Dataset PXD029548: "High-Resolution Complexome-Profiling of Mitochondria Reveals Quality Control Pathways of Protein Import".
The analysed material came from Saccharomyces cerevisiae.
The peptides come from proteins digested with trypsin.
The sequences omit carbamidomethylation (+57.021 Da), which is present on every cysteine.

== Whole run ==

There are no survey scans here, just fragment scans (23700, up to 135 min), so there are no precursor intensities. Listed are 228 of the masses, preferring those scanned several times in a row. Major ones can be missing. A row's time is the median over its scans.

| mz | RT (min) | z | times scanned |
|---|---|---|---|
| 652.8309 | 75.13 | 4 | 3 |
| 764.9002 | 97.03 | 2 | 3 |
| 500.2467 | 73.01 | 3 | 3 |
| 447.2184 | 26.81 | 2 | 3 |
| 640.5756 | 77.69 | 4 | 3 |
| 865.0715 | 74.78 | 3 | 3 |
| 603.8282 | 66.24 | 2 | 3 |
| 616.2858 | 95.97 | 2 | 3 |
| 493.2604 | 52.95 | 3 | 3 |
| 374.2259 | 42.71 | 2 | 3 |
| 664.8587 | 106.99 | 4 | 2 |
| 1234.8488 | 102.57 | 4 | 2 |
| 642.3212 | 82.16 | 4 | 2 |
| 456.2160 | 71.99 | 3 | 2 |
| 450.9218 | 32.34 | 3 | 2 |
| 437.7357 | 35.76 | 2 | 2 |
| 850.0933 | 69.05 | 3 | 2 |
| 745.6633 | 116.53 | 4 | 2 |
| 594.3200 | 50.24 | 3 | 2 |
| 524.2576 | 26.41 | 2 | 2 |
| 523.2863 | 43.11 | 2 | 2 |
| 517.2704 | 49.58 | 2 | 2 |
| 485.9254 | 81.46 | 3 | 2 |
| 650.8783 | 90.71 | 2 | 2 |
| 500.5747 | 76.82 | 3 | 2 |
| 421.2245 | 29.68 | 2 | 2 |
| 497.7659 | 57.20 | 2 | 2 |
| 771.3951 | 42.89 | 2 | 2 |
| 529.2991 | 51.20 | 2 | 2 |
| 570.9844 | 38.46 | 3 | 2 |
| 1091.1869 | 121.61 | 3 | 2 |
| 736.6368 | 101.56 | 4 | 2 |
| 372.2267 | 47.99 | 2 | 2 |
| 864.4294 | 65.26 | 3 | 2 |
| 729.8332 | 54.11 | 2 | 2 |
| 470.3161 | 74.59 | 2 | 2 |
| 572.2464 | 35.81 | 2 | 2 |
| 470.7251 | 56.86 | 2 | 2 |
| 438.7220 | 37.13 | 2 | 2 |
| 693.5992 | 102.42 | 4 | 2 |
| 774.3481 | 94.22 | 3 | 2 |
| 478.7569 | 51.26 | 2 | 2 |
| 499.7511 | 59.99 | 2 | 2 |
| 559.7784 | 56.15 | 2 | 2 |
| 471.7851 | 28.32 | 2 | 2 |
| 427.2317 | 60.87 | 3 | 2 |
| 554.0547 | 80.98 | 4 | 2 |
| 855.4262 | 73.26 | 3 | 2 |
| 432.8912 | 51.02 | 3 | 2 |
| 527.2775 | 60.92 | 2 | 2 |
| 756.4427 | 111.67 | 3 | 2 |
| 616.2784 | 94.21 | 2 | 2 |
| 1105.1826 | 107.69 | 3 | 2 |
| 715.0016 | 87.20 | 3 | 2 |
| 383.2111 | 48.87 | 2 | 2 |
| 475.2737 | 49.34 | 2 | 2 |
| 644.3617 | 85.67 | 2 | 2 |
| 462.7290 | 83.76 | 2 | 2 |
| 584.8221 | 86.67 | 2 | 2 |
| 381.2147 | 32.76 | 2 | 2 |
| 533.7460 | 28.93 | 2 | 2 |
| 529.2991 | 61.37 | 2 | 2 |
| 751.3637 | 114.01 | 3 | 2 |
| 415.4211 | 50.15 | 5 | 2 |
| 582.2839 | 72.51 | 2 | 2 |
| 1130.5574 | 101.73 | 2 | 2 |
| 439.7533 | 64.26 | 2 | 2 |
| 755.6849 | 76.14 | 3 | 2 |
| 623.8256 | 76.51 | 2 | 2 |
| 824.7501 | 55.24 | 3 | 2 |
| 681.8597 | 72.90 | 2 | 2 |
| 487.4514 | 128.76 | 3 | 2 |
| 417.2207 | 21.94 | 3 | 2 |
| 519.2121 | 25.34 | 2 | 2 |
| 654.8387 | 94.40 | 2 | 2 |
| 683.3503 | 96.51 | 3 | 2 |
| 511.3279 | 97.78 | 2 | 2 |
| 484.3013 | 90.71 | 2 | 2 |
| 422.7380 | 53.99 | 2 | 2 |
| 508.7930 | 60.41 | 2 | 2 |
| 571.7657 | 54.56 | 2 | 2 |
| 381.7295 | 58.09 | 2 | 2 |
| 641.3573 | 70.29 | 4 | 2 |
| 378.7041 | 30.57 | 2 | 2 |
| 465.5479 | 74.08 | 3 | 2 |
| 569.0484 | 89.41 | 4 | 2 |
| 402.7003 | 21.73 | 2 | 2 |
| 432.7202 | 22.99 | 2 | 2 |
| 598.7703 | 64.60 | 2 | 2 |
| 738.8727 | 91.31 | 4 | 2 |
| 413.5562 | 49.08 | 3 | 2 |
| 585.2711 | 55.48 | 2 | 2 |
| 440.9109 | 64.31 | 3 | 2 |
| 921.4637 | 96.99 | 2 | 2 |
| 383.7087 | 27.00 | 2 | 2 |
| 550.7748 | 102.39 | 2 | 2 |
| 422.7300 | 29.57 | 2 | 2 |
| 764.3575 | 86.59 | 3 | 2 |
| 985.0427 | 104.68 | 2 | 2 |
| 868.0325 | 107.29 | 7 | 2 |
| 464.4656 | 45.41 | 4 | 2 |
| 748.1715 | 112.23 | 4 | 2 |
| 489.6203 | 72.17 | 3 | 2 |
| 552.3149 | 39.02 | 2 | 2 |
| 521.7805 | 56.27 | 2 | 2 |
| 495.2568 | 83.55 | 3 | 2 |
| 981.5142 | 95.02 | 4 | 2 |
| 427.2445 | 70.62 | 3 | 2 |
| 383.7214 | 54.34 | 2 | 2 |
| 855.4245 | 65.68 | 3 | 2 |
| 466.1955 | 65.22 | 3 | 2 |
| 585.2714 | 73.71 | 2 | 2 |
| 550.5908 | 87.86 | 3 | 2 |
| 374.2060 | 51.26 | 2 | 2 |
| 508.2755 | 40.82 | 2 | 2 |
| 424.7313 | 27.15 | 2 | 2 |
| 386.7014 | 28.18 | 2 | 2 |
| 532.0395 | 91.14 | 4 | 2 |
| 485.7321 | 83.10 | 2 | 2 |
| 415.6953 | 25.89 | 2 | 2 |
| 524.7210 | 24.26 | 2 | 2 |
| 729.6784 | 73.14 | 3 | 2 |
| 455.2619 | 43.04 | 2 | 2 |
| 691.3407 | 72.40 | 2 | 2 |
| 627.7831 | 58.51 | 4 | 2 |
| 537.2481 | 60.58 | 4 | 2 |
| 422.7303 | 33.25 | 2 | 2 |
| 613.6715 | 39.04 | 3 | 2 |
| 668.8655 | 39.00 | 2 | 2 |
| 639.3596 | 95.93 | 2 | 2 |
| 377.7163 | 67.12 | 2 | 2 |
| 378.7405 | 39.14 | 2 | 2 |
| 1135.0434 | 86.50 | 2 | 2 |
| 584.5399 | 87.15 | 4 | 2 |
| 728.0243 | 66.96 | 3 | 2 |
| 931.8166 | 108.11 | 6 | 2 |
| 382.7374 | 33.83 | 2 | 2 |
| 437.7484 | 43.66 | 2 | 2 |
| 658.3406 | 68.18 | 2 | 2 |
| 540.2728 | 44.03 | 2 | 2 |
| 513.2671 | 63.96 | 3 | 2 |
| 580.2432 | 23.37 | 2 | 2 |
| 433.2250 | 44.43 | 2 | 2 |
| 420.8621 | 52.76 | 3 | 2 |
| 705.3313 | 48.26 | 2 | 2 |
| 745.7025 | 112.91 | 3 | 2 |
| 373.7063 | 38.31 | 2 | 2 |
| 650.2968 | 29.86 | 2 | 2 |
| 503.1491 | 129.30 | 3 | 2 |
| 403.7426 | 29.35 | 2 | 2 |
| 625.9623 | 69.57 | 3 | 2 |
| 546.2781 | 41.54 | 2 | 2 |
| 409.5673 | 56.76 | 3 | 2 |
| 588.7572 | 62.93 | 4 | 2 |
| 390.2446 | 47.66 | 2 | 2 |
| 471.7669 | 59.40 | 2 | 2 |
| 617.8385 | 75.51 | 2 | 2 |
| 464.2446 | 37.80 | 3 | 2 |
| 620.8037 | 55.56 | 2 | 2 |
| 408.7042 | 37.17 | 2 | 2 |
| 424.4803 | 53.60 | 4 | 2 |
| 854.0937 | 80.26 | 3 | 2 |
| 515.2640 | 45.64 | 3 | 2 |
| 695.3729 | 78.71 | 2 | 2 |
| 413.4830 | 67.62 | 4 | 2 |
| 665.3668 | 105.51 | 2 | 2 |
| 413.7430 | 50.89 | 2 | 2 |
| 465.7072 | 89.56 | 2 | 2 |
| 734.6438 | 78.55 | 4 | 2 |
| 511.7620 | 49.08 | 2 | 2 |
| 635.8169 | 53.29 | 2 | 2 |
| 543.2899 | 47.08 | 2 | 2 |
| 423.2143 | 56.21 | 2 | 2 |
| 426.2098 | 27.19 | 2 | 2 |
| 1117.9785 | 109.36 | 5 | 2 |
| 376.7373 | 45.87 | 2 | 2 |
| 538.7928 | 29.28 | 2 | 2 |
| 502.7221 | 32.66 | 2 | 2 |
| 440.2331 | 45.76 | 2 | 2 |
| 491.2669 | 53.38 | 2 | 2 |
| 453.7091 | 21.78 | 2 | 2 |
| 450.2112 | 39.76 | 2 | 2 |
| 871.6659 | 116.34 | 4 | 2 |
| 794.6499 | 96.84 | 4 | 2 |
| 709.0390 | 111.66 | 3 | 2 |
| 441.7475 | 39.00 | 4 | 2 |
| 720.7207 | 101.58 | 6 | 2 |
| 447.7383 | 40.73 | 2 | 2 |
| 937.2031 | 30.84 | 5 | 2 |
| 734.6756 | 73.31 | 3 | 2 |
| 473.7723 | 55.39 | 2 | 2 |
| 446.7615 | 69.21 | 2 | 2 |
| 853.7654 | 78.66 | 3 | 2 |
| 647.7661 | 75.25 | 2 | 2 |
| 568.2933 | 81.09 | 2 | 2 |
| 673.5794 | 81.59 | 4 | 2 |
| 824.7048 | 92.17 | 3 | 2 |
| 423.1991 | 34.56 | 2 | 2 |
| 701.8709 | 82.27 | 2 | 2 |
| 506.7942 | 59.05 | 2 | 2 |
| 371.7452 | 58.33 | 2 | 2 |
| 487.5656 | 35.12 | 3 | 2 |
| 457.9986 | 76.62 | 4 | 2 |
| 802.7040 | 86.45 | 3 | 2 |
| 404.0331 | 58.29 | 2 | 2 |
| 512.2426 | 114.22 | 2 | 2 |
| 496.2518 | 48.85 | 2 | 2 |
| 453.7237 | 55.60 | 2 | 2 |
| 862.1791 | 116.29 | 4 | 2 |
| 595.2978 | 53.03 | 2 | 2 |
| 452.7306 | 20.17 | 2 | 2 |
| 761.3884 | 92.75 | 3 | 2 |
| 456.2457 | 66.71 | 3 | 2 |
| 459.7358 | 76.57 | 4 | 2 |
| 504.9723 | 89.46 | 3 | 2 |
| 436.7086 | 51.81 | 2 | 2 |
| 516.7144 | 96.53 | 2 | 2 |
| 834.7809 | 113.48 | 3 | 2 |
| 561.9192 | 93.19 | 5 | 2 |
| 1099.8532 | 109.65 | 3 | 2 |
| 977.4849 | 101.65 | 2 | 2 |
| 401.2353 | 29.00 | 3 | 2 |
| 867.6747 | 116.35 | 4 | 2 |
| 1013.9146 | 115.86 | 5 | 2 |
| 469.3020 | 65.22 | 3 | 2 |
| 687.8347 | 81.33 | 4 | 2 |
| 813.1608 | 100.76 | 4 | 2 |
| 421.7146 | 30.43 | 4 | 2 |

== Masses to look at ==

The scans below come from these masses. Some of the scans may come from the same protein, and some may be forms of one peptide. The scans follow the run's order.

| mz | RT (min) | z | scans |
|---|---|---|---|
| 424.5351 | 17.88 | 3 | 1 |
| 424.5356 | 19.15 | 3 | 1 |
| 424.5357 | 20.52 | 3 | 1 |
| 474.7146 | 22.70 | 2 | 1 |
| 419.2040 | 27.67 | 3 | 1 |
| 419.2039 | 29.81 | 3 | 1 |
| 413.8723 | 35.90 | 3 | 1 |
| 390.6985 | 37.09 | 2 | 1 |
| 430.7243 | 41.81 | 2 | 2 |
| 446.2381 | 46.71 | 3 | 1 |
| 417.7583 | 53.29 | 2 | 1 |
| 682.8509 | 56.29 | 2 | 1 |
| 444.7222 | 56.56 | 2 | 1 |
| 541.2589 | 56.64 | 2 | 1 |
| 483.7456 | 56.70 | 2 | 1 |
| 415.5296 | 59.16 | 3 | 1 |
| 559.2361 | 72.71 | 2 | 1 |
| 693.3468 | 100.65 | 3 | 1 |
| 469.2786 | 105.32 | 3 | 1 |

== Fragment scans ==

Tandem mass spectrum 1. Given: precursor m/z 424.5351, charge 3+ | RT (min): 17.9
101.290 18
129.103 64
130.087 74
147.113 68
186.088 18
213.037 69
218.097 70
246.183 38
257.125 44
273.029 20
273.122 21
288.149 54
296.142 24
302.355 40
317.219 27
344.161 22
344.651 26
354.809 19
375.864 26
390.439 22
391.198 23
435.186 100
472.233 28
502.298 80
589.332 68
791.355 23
Peak annotations:
- y1 +K, 147.113
- y2 +V, 246.183
- y3 +A, 317.219
- y5 +GQ, 502.298
- y6 +S, 589.332
- b2 +RM, 288.149
- b3 +M(+15.99), 435.186
- b3²⁺, 218.097
- y1-H2O, 129.103
- y1-NH3, 130.087
- internal GQ, 186.088
- internal GQA, 257.125
- internal SGQ, 273.122
Candidate sequences:
1. RMM(+15.99)M(+15.99)TSGQAVK	fairly confident, 90%
2. RM(+15.99)MM(+15.99)TSGQAVK	doubtful, 10%
From: ADP,ATP carrier protein 2 (PET9, P18239) (or a close relative)

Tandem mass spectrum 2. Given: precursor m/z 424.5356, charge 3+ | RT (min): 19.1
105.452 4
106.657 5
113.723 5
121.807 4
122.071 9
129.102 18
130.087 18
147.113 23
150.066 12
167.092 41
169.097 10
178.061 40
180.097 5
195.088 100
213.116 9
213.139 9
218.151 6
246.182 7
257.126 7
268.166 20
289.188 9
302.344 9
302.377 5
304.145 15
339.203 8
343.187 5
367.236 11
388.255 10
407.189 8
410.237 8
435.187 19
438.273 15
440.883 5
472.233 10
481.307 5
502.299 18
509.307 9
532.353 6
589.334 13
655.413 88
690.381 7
Same precursor as scan 1. A modification may sit on another residue here, which would move the fragments between the two sites. Recurring here: scan 1's b3, y1, y2, y5 and y6.
Peak annotations:
- y1 +K, 147.113
- y2 +V, 246.182
- y5 +GQA, 502.299
- y6 +S, 589.334
- y7 +T, 690.381
- b2 +RM(+15.99), 304.145
- b3 +M, 435.187
- y1-H2O, 129.102
- y1-NH3, 130.087
- a3, 407.189
- internal GQA, 257.126
Candidate sequences:
1. RM(+15.99)MM(+15.99)TSGQAVK	fairly confident, 90%
2. RMM(+15.99)M(+15.99)TSGQAVK	doubtful, 5%
From: ADP,ATP carrier protein 2 (PET9, P18239) (or a close relative)

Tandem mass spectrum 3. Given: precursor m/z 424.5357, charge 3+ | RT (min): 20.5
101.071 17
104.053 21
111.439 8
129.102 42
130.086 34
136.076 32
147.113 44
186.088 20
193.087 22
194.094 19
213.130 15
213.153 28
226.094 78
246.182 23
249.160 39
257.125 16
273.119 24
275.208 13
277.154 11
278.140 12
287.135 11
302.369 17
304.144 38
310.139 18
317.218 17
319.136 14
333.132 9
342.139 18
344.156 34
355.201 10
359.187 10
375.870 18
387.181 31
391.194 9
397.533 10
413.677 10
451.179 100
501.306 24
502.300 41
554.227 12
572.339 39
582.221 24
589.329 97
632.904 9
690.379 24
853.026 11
Same precursor as scan 2. A modification may sit on another residue here, which would move the fragments between the two sites. The peaks in common include scan 2's b2, y1, y2, y5, y6 and y7.
Peak annotations:
- y1 +K, 147.113
- y2 +V, 246.182
- y3 +A, 317.218
- y5 +GQ, 502.300
- y6 +S, 589.329
- y7 +T, 690.379
- b2 +RM(+15.99), 304.144
- b3 +M(+15.99), 451.179
- b3²⁺, 226.094
- b4 +M, 582.221
- b5²⁺ +T, 342.139
- y1-H2O, 129.102
- y1-NH3, 130.086
- b3-CH4SO, 387.181
- b5-H2O²⁺, 333.132
- a4, 554.227
- internal GQ, 186.088
- internal GQA, 257.125
- internal SGQ, 273.119
- internal SGQA, 344.156
- Imm-Q, 101.071
- Imm-M, 104.053
Candidate sequences:
1. RM(+15.99)M(+15.99)MTSGQAVK	fairly confident, 95%
From: ADP,ATP carrier protein 2 (PET9, P18239) (or a close relative)

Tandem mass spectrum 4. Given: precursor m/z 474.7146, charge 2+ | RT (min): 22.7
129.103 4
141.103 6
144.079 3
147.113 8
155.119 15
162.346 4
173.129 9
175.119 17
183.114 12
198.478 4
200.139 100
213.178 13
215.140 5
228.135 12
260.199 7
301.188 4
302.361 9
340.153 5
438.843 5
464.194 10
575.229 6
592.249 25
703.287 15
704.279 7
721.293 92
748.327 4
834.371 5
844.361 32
Peak annotations:
- y1 +R, 175.119
- y3 +CE, 464.194
- y4 +Q, 592.249
- y5 +E, 721.293
- y6 +I, 834.371
- b2 +NI, 228.135
- y4-NH3, 575.229
- y5-H2O, 703.287
- y5-NH3, 704.279
- b3-NH3, 340.153
- a2, 200.139
Candidate sequences:
1. NIEQCER	confident, 99%
From: ER-derived vesicles protein ERV46 (ERV46, P39727)

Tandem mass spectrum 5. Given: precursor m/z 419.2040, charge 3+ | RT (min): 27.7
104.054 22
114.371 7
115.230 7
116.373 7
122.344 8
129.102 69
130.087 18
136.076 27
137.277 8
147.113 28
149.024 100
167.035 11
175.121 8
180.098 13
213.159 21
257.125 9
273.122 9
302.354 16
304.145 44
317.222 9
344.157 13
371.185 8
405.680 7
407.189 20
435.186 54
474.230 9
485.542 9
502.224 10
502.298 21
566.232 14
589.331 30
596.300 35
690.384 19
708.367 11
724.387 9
Against scan 1, this peptide measures about 15.99 Da lighter. Recurring here: scan 1's b3, y1, y3, y5 and y6.
Peak annotations:
- y1 +K, 147.113
- y3 +AV, 317.222
- y5 +GQ, 502.298
- y6 +S, 589.331
- y7 +T, 690.384
- b2 +RM(+15.99), 304.145
- b3 +M, 435.186
- b4 +M, 566.232
- y1-H2O, 129.102
- y1-NH3, 130.087
- b3-CH4SO, 371.185
- a3, 407.189
- internal GQA, 257.125
- internal SGQ, 273.122
- internal SGQA, 344.157
- Imm-M, 104.054
Candidate sequences:
1. RM(+15.99)MMTSGQAVK	fairly confident, 85%
2. RMM(+15.99)MTSGQAVK	doubtful, 10%
From: ADP,ATP carrier protein 2 (PET9, P18239) (or a close relative)

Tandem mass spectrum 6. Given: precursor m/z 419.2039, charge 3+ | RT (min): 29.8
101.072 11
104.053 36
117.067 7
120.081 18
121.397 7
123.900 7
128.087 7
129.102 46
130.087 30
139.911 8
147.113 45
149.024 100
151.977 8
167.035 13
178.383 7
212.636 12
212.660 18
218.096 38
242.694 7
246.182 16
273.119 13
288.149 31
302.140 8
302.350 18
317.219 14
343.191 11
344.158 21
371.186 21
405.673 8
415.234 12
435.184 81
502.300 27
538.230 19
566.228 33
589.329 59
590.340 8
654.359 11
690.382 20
The same precursor as scan 5, but 2 min later. A modification may sit on another residue here, which would move the fragments between the two sites. The peaks in common include scan 5's b3, b4, y1, y3, y5, y6 and y7.
Peak annotations:
- y1 +K, 147.113
- y2 +V, 246.182
- y3 +A, 317.219
- y5 +GQ, 502.300
- y6 +S, 589.329
- y7 +T, 690.382
- b2 +RM, 288.149
- b3 +M(+15.99), 435.184
- b3²⁺, 218.096
- b4 +M, 566.228
- y1-H2O, 129.102
- y1-NH3, 130.087
- b3-CH4SO, 371.186
- a4, 538.230
- internal SGQ, 273.119
- internal SGQA, 344.158
- Imm-Q, 101.072
- Imm-M, 104.053
Candidate sequences:
1. RMM(+15.99)MTSGQAVK	fairly confident, 85%
2. RM(+15.99)MMTSGQAVK	doubtful, 10%
From: ADP,ATP carrier protein 2 (PET9, P18239) (or a close relative)

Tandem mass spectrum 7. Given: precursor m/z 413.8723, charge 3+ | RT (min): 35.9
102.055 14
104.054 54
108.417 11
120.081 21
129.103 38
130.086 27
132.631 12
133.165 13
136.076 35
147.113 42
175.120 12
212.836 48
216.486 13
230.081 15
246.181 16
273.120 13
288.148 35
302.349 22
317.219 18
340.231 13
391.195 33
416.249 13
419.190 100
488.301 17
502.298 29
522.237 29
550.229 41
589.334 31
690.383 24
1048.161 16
Against scan 6, the neutral mass is about 15.99 Da lighter. Shared peaks include scan 6's b2, y1, y2, y3, y5, y6 and y7. Moved by the same mass: scan 6's b3 to 419.190, b4 to 550.229.
Peak annotations:
- y1 +K, 147.113
- y2 +V, 246.181
- y3 +A, 317.219
- y5 +GQ, 502.298
- y6 +S, 589.334
- y7 +T, 690.383
- b2 +RM, 288.148
- b3 +M, 419.190
- b4 +M, 550.229
- y1-H2O, 129.103
- y1-NH3, 130.086
- a3, 391.195
- a4, 522.237
- internal SGQ, 273.120
- Imm-M, 104.054
Candidate sequences:
1. RMMMTSGQAVK	confident, 99%
From: ADP,ATP carrier protein 2 (PET9, P18239) (or a close relative)

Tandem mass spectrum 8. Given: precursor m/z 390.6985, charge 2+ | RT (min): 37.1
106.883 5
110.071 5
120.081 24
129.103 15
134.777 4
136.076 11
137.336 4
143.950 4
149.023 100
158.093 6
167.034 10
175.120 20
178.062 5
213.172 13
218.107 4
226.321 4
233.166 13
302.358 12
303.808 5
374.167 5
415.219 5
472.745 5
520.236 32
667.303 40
Peak annotations:
- y6, 667.303
- b5, 520.236
- y1-H2O, 129.103
- a2, 233.166
- Imm-F, 120.081
Candidate sequences:
1. IFSGDNK	fairly confident, 85%
From: CCR4-NOT transcriptional complex subunit CAF120 (CAF120, P53836)

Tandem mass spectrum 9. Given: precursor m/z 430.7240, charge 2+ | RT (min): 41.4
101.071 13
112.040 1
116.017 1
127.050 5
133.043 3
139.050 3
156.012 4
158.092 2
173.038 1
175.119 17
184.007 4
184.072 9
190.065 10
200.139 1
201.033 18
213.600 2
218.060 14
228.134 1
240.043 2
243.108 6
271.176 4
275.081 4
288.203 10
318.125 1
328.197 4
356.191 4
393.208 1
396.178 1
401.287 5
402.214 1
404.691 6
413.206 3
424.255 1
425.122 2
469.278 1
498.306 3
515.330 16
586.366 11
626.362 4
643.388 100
Peak annotations:
- y1 +R, 175.119
- y2 +L, 288.203
- y3 +I, 401.287
- y4 +N, 515.330
- y5 +A, 586.366
- y6 +G, 643.388
- y7²⁺ +C, 402.214
- b2 +GC, 218.060
- b3 +G, 275.081
- y1-NH3, 158.092
- y2-NH3, 271.176
- y4-NH3, 498.306
- y6-NH3, 626.362
- a2, 190.065
- internal NI-CO, 200.139
- internal NI, 228.134
- internal GAN, 243.108
- internal GANI, 356.191
- Imm-C(cam), 133.043
Candidate sequences:
1. GCGANILR	confident, 99%
From: ADP,ATP carrier protein 2 (PET9, P18239) (or a close relative)

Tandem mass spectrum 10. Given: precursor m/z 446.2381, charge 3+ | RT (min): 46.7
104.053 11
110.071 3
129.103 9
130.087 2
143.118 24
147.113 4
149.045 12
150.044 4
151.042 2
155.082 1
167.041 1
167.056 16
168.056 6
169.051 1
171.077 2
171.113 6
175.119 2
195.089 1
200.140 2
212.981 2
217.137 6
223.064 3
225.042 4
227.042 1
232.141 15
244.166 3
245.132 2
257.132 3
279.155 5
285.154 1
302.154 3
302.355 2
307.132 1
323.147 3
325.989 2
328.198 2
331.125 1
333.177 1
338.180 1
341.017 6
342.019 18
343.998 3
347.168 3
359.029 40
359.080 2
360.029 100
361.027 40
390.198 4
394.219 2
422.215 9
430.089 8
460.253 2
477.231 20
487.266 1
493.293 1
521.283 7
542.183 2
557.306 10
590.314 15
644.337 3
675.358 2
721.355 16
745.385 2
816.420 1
Peak annotations:
- y1 +R, 175.119
- y2 +G, 232.141
- y3 +D, 347.168
- y4 +L, 460.253
- y5 +P, 557.306
- y5²⁺, 279.155
- y6 +S, 644.337
- y7 +T, 745.385
- y8 +A, 816.420
- b2 +HG, 195.089
- b4 +GA, 323.147
- b5 +V, 422.215
- b6 +V, 521.283
- b8-H2O, 675.358
- b8-H2O²⁺, 338.180
- a5, 394.219
- a6, 493.293
- Imm-H, 110.071
Candidate sequences:
1. HGGAVVATSPLDGR	fairly confident, 90%
From: ER-derived vesicles protein ERV46 (ERV46, P39727)
Likely interfering peptide: GLMISGGEK [z=2] - y1 147.113, b2 171.113, b3 302.154, y3 333.177, y4 390.198, y5 477.231, y6 590.314, y7 721.355

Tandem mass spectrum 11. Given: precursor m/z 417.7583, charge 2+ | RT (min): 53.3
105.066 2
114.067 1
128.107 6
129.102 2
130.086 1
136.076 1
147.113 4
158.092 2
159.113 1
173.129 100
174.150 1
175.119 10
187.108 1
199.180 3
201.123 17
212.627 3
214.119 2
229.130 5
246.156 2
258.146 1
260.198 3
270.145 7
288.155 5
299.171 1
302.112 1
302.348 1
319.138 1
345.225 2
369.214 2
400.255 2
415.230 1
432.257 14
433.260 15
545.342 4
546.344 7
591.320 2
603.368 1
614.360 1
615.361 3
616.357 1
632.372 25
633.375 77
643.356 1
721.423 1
Peak annotations:
- y1 +K, 147.113
- y6, 721.423
- y1-H2O, 129.102
- y1-NH3, 130.086
- y5-NH3, 591.320
- a2, 199.180
- Imm-Y, 136.076
Candidate sequences:
1. IIQGLYK	fairly confident, 90%
From: SRP-independent targeting protein 2 (ENV10, Q99382)

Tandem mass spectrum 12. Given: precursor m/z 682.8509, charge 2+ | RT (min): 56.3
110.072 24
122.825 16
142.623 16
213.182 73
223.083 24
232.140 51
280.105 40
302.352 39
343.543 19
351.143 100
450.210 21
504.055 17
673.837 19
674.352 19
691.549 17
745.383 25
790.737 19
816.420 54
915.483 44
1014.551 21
Compared with scan 10, the neutral mass is about 27.99 Da heavier. Shared peaks include scan 10's y2, y7 and y8. Shifted by that mass: that scan's b2 to 223.083, b4 to 351.143, b5 to 450.210.
Peak annotations:
- y2 +GR, 232.140
- y7, 745.383
- y8 +A, 816.420
- y9 +V, 915.483
- y10 +V, 1014.551
- b2 +(+27.99)-HG, 223.083
- b3 +G, 280.105
- b4 +A, 351.143
- b5 +V, 450.210
- parent-H2O²⁺, 673.837
- Imm-H, 110.072
Candidate sequences:
1. (+27.99)-HGGAVVATSPLDGR	fairly confident, 90%
From: ER-derived vesicles protein ERV46 (ERV46, P39727)

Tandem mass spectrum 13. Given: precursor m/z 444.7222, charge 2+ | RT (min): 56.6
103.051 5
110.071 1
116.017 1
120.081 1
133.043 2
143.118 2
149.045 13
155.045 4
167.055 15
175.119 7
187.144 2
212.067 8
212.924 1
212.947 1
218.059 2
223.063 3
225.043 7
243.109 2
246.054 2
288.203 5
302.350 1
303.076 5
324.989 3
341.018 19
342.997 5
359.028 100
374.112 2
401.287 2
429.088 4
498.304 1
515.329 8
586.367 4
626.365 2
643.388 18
Relative to scan 9, the neutral mass is about 28.00 Da heavier. The peaks in common include scan 9's y1, y2, y3, y4, y5 and y6. Shifted by that mass: that scan's b2 to 246.054, b3 to 303.076.
Peak annotations:
- y1 +R, 175.119
- y2 +L, 288.203
- y3 +I, 401.287
- y4 +N, 515.329
- y5 +A, 586.367
- y6 +G, 643.388
- b2 +(+27.99)-GC, 246.054
- b3 +G, 303.076
- b4 +A, 374.112
- y4-NH3, 498.304
- y6-NH3, 626.365
- a2, 218.059
- internal GAN, 243.109
- Imm-C(cam), 133.043
Candidate sequences:
1. (+27.99)-GCGANILR	fairly confident, 90%
From: ADP,ATP carrier protein 2 (PET9, P18239) (or a close relative)

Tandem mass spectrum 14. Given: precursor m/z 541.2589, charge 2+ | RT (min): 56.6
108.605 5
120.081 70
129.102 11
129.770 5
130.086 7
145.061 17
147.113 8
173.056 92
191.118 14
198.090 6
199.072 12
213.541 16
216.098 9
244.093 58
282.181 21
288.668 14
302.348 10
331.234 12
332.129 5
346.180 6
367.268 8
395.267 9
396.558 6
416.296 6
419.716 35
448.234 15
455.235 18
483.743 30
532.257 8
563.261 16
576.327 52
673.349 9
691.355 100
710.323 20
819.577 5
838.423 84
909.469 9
Peak annotations:
- y1 +K, 147.113
- y3 +LR, 416.296
- y4 +C, 576.327
- y4²⁺, 288.668
- y5 +D, 691.355
- y5²⁺, 346.180
- y6 +F, 838.423
- y6²⁺, 419.716
- y7 +A, 909.469
- y7²⁺, 455.235
- y8²⁺ +G, 483.743
- b2 +DG, 173.056
- b3 +A, 244.093
- y1-H2O, 129.102
- y1-NH3, 130.086
- y5-H2O, 673.349
- a2, 145.061
- a3, 216.098
- parent-H2O²⁺, 532.257
- Imm-F, 120.081
Candidate sequences:
1. DGAFDCLRK	confident, 99%
From: ADP,ATP carrier protein 2 (PET9, P18239)

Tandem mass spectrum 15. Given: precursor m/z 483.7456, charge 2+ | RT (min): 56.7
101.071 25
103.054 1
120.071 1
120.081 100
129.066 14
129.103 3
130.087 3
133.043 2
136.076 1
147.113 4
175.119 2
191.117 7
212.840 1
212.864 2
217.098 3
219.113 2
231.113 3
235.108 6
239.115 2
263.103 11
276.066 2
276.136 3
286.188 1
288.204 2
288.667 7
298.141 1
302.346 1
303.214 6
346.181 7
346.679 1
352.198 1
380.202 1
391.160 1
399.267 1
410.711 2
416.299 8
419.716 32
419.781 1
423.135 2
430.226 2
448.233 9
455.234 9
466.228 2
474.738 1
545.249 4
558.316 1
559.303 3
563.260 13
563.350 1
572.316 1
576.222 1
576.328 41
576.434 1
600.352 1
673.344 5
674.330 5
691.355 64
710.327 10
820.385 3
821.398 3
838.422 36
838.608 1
Against scan 14, the neutral mass is about 115.03 Da lighter. Shared peaks include scan 14's y3, y4, y4²⁺, y5, y5²⁺, y6, y6²⁺ and y7²⁺. Moved by the same mass: scan 14's b3 to 129.066 (b2 here).
Peak annotations:
- y1 +K, 147.113
- y2 +R, 303.214
- y3 +L, 416.299
- y4 +C, 576.328
- y4²⁺, 288.667
- y5 +D, 691.355
- y5²⁺, 346.181
- y6 +F, 838.422
- y6²⁺, 419.716
- y7²⁺ +A, 455.234
- b2 +GA, 129.066
- b3 +F, 276.136
- b4 +D, 391.160
- b7 +CLR, 820.385
- y1-H2O, 129.103
- y1-NH3, 130.087
- y2-NH3, 286.188
- y4-H2O, 558.316
- y4-NH3, 559.303
- y5-H2O, 673.344
- y5-NH3, 674.330
- y6-NH3, 821.398
- y6-H2O²⁺, 410.711
- a2, 101.071
- parent-H2O²⁺, 474.738
- internal AF-CO, 191.117
- internal AF, 219.113
- internal FD-CO, 235.108
- internal FD, 263.103
- internal DC, 276.066
- internal FDC, 423.135
- internal CLR, 430.226
- internal DCLR, 545.249
- Imm-F, 120.081
- Imm-C(cam), 133.043
Candidate sequences:
1. GAFDCLRK	confident, 99%
From: ADP,ATP carrier protein 2 (PET9, P18239)

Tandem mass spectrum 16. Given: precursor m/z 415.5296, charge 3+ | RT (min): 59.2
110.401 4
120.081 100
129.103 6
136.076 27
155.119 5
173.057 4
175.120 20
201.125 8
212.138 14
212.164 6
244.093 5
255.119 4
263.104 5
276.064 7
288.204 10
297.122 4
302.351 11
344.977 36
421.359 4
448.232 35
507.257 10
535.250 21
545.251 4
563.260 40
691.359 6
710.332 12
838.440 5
Peak annotations:
- y1 +R, 175.120
- y2 +L, 288.204
- y3 +C, 448.232
- y4 +D, 563.260
- y5 +F, 710.332
- b5, 535.250
- y4-H2O, 545.251
- a5, 507.257
- internal DG, 173.057
- internal DGA, 244.093
- internal FD, 263.104
- internal DC, 276.064
- Imm-F, 120.081
- Imm-Y, 136.076
Candidate sequences:
1. KYDGAFDCLR	confident, 99%
From: ADP,ATP carrier protein 2 (PET9, P18239)

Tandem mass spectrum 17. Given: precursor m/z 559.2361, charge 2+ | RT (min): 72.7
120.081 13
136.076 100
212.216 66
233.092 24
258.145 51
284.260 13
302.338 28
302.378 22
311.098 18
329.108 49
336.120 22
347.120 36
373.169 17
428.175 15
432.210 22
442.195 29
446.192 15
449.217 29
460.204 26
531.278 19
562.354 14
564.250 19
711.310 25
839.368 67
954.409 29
Peak annotations: none made
Candidate sequences: not identified

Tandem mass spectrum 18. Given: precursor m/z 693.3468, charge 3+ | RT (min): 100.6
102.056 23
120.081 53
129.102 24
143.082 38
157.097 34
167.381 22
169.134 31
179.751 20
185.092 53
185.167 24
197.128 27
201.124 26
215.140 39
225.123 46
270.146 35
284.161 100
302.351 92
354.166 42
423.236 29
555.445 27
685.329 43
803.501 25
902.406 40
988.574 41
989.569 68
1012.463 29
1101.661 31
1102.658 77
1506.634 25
Peak annotations: none made
Candidate sequences: no peptide assigned

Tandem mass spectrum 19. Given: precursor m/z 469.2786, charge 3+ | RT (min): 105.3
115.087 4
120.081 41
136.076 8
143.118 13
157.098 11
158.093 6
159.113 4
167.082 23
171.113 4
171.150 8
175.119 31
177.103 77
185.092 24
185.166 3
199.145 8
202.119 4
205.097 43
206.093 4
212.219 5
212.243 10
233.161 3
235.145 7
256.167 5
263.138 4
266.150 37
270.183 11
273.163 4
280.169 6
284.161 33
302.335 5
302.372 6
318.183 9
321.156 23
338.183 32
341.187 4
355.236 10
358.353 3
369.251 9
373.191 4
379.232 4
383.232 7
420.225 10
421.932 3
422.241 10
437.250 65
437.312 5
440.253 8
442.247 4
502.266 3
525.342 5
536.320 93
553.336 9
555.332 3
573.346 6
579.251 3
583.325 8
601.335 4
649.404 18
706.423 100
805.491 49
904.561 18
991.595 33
Peak annotations:
- y1 +R, 175.119
- y2 +Y, 338.183
- y3 +V, 437.250
- y4 +V, 536.320
- y5 +I, 649.404
- y6 +G, 706.423
- y7 +V, 805.491
- y8 +V, 904.561
- y9 +S, 991.595
- b2 +GF, 205.097
- b3 +L, 318.183
- b5 +PS, 502.266
- b6 +V, 601.335
- y1-NH3, 158.093
- y2-NH3, 321.156
- y3-NH3, 420.225
- b6-H2O, 583.325
- a2, 177.103
- internal GI-CO, 143.118
- internal VG, 157.098
- internal PS-H2O, 167.082
- internal GI, 171.113
- internal VV-CO, 171.150
- internal PS, 185.092
- internal VV, 199.145
- internal VY-CO, 235.145
- internal VVG, 256.167
- internal VY, 263.138
- internal PSV-H2O, 266.150
- internal VGI, 270.183
- internal PSV, 284.161
- internal VVGI, 369.251
- internal PSVV, 383.232
- internal PSVVG, 440.253
- internal PSVVGI, 553.336
- Imm-F, 120.081
- Imm-Y, 136.076
Candidate sequences:
1. GFLPSVVGIVVYR	confident, 99%
From: ADP,ATP carrier protein 2 (PET9, P18239)

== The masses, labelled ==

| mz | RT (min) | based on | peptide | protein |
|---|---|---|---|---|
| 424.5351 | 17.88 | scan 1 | RMM(+15.99)M(+15.99)TSGQAVK (site uncertain) | PET9 (or a close relative) |
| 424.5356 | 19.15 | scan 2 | RM(+15.99)MM(+15.99)TSGQAVK (site uncertain) | PET9 (or a close relative) |
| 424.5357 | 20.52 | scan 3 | RM(+15.99)M(+15.99)MTSGQAVK | PET9 (or a close relative) |
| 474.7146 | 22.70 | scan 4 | NIEQCER | ERV46 |
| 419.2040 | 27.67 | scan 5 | RM(+15.99)MMTSGQAVK (site uncertain) | PET9 (or a close relative) |
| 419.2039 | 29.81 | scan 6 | RMM(+15.99)MTSGQAVK (site uncertain) | PET9 (or a close relative) |
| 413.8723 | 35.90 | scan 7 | RMMMTSGQAVK | PET9 (or a close relative) |
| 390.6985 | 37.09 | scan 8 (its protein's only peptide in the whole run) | IFSGDNK | CAF120 (rests on one peptide) |
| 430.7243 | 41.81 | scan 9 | GCGANILR | PET9 (or a close relative) |
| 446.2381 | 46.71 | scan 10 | HGGAVVATSPLDGR | ERV46 |
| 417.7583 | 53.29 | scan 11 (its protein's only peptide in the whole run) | IIQGLYK | ENV10 (rests on one peptide) |
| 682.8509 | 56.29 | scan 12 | (+27.99)-HGGAVVATSPLDGR | ERV46 |
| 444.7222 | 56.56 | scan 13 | (+27.99)-GCGANILR | PET9 (or a close relative) |
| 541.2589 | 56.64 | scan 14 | DGAFDCLRK | PET9 |
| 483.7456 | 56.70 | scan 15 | GAFDCLRK | PET9 |
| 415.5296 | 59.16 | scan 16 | KYDGAFDCLR | PET9 |
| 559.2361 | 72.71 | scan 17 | unknown | - |
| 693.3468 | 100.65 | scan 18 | unknown | - |
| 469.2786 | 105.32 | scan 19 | GFLPSVVGIVVYR | PET9 |

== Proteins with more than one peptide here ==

- Scans 1, 2, 3, 5, 6, 7, 9, 13, 14, 15, 16 and 19: 6 peptides of ADP,ATP carrier protein 2 (PET9, P18239). These scans cover residues 192-204, 254-274 and 287-294 of its 318 residues. 2 of the peptides could also come from a close relative.
- Scans 4, 10 and 12: 2 peptides of ER-derived vesicles protein ERV46 (ERV46, P39727). These scans cover residues 185-191 and 276-289 of its 415 residues.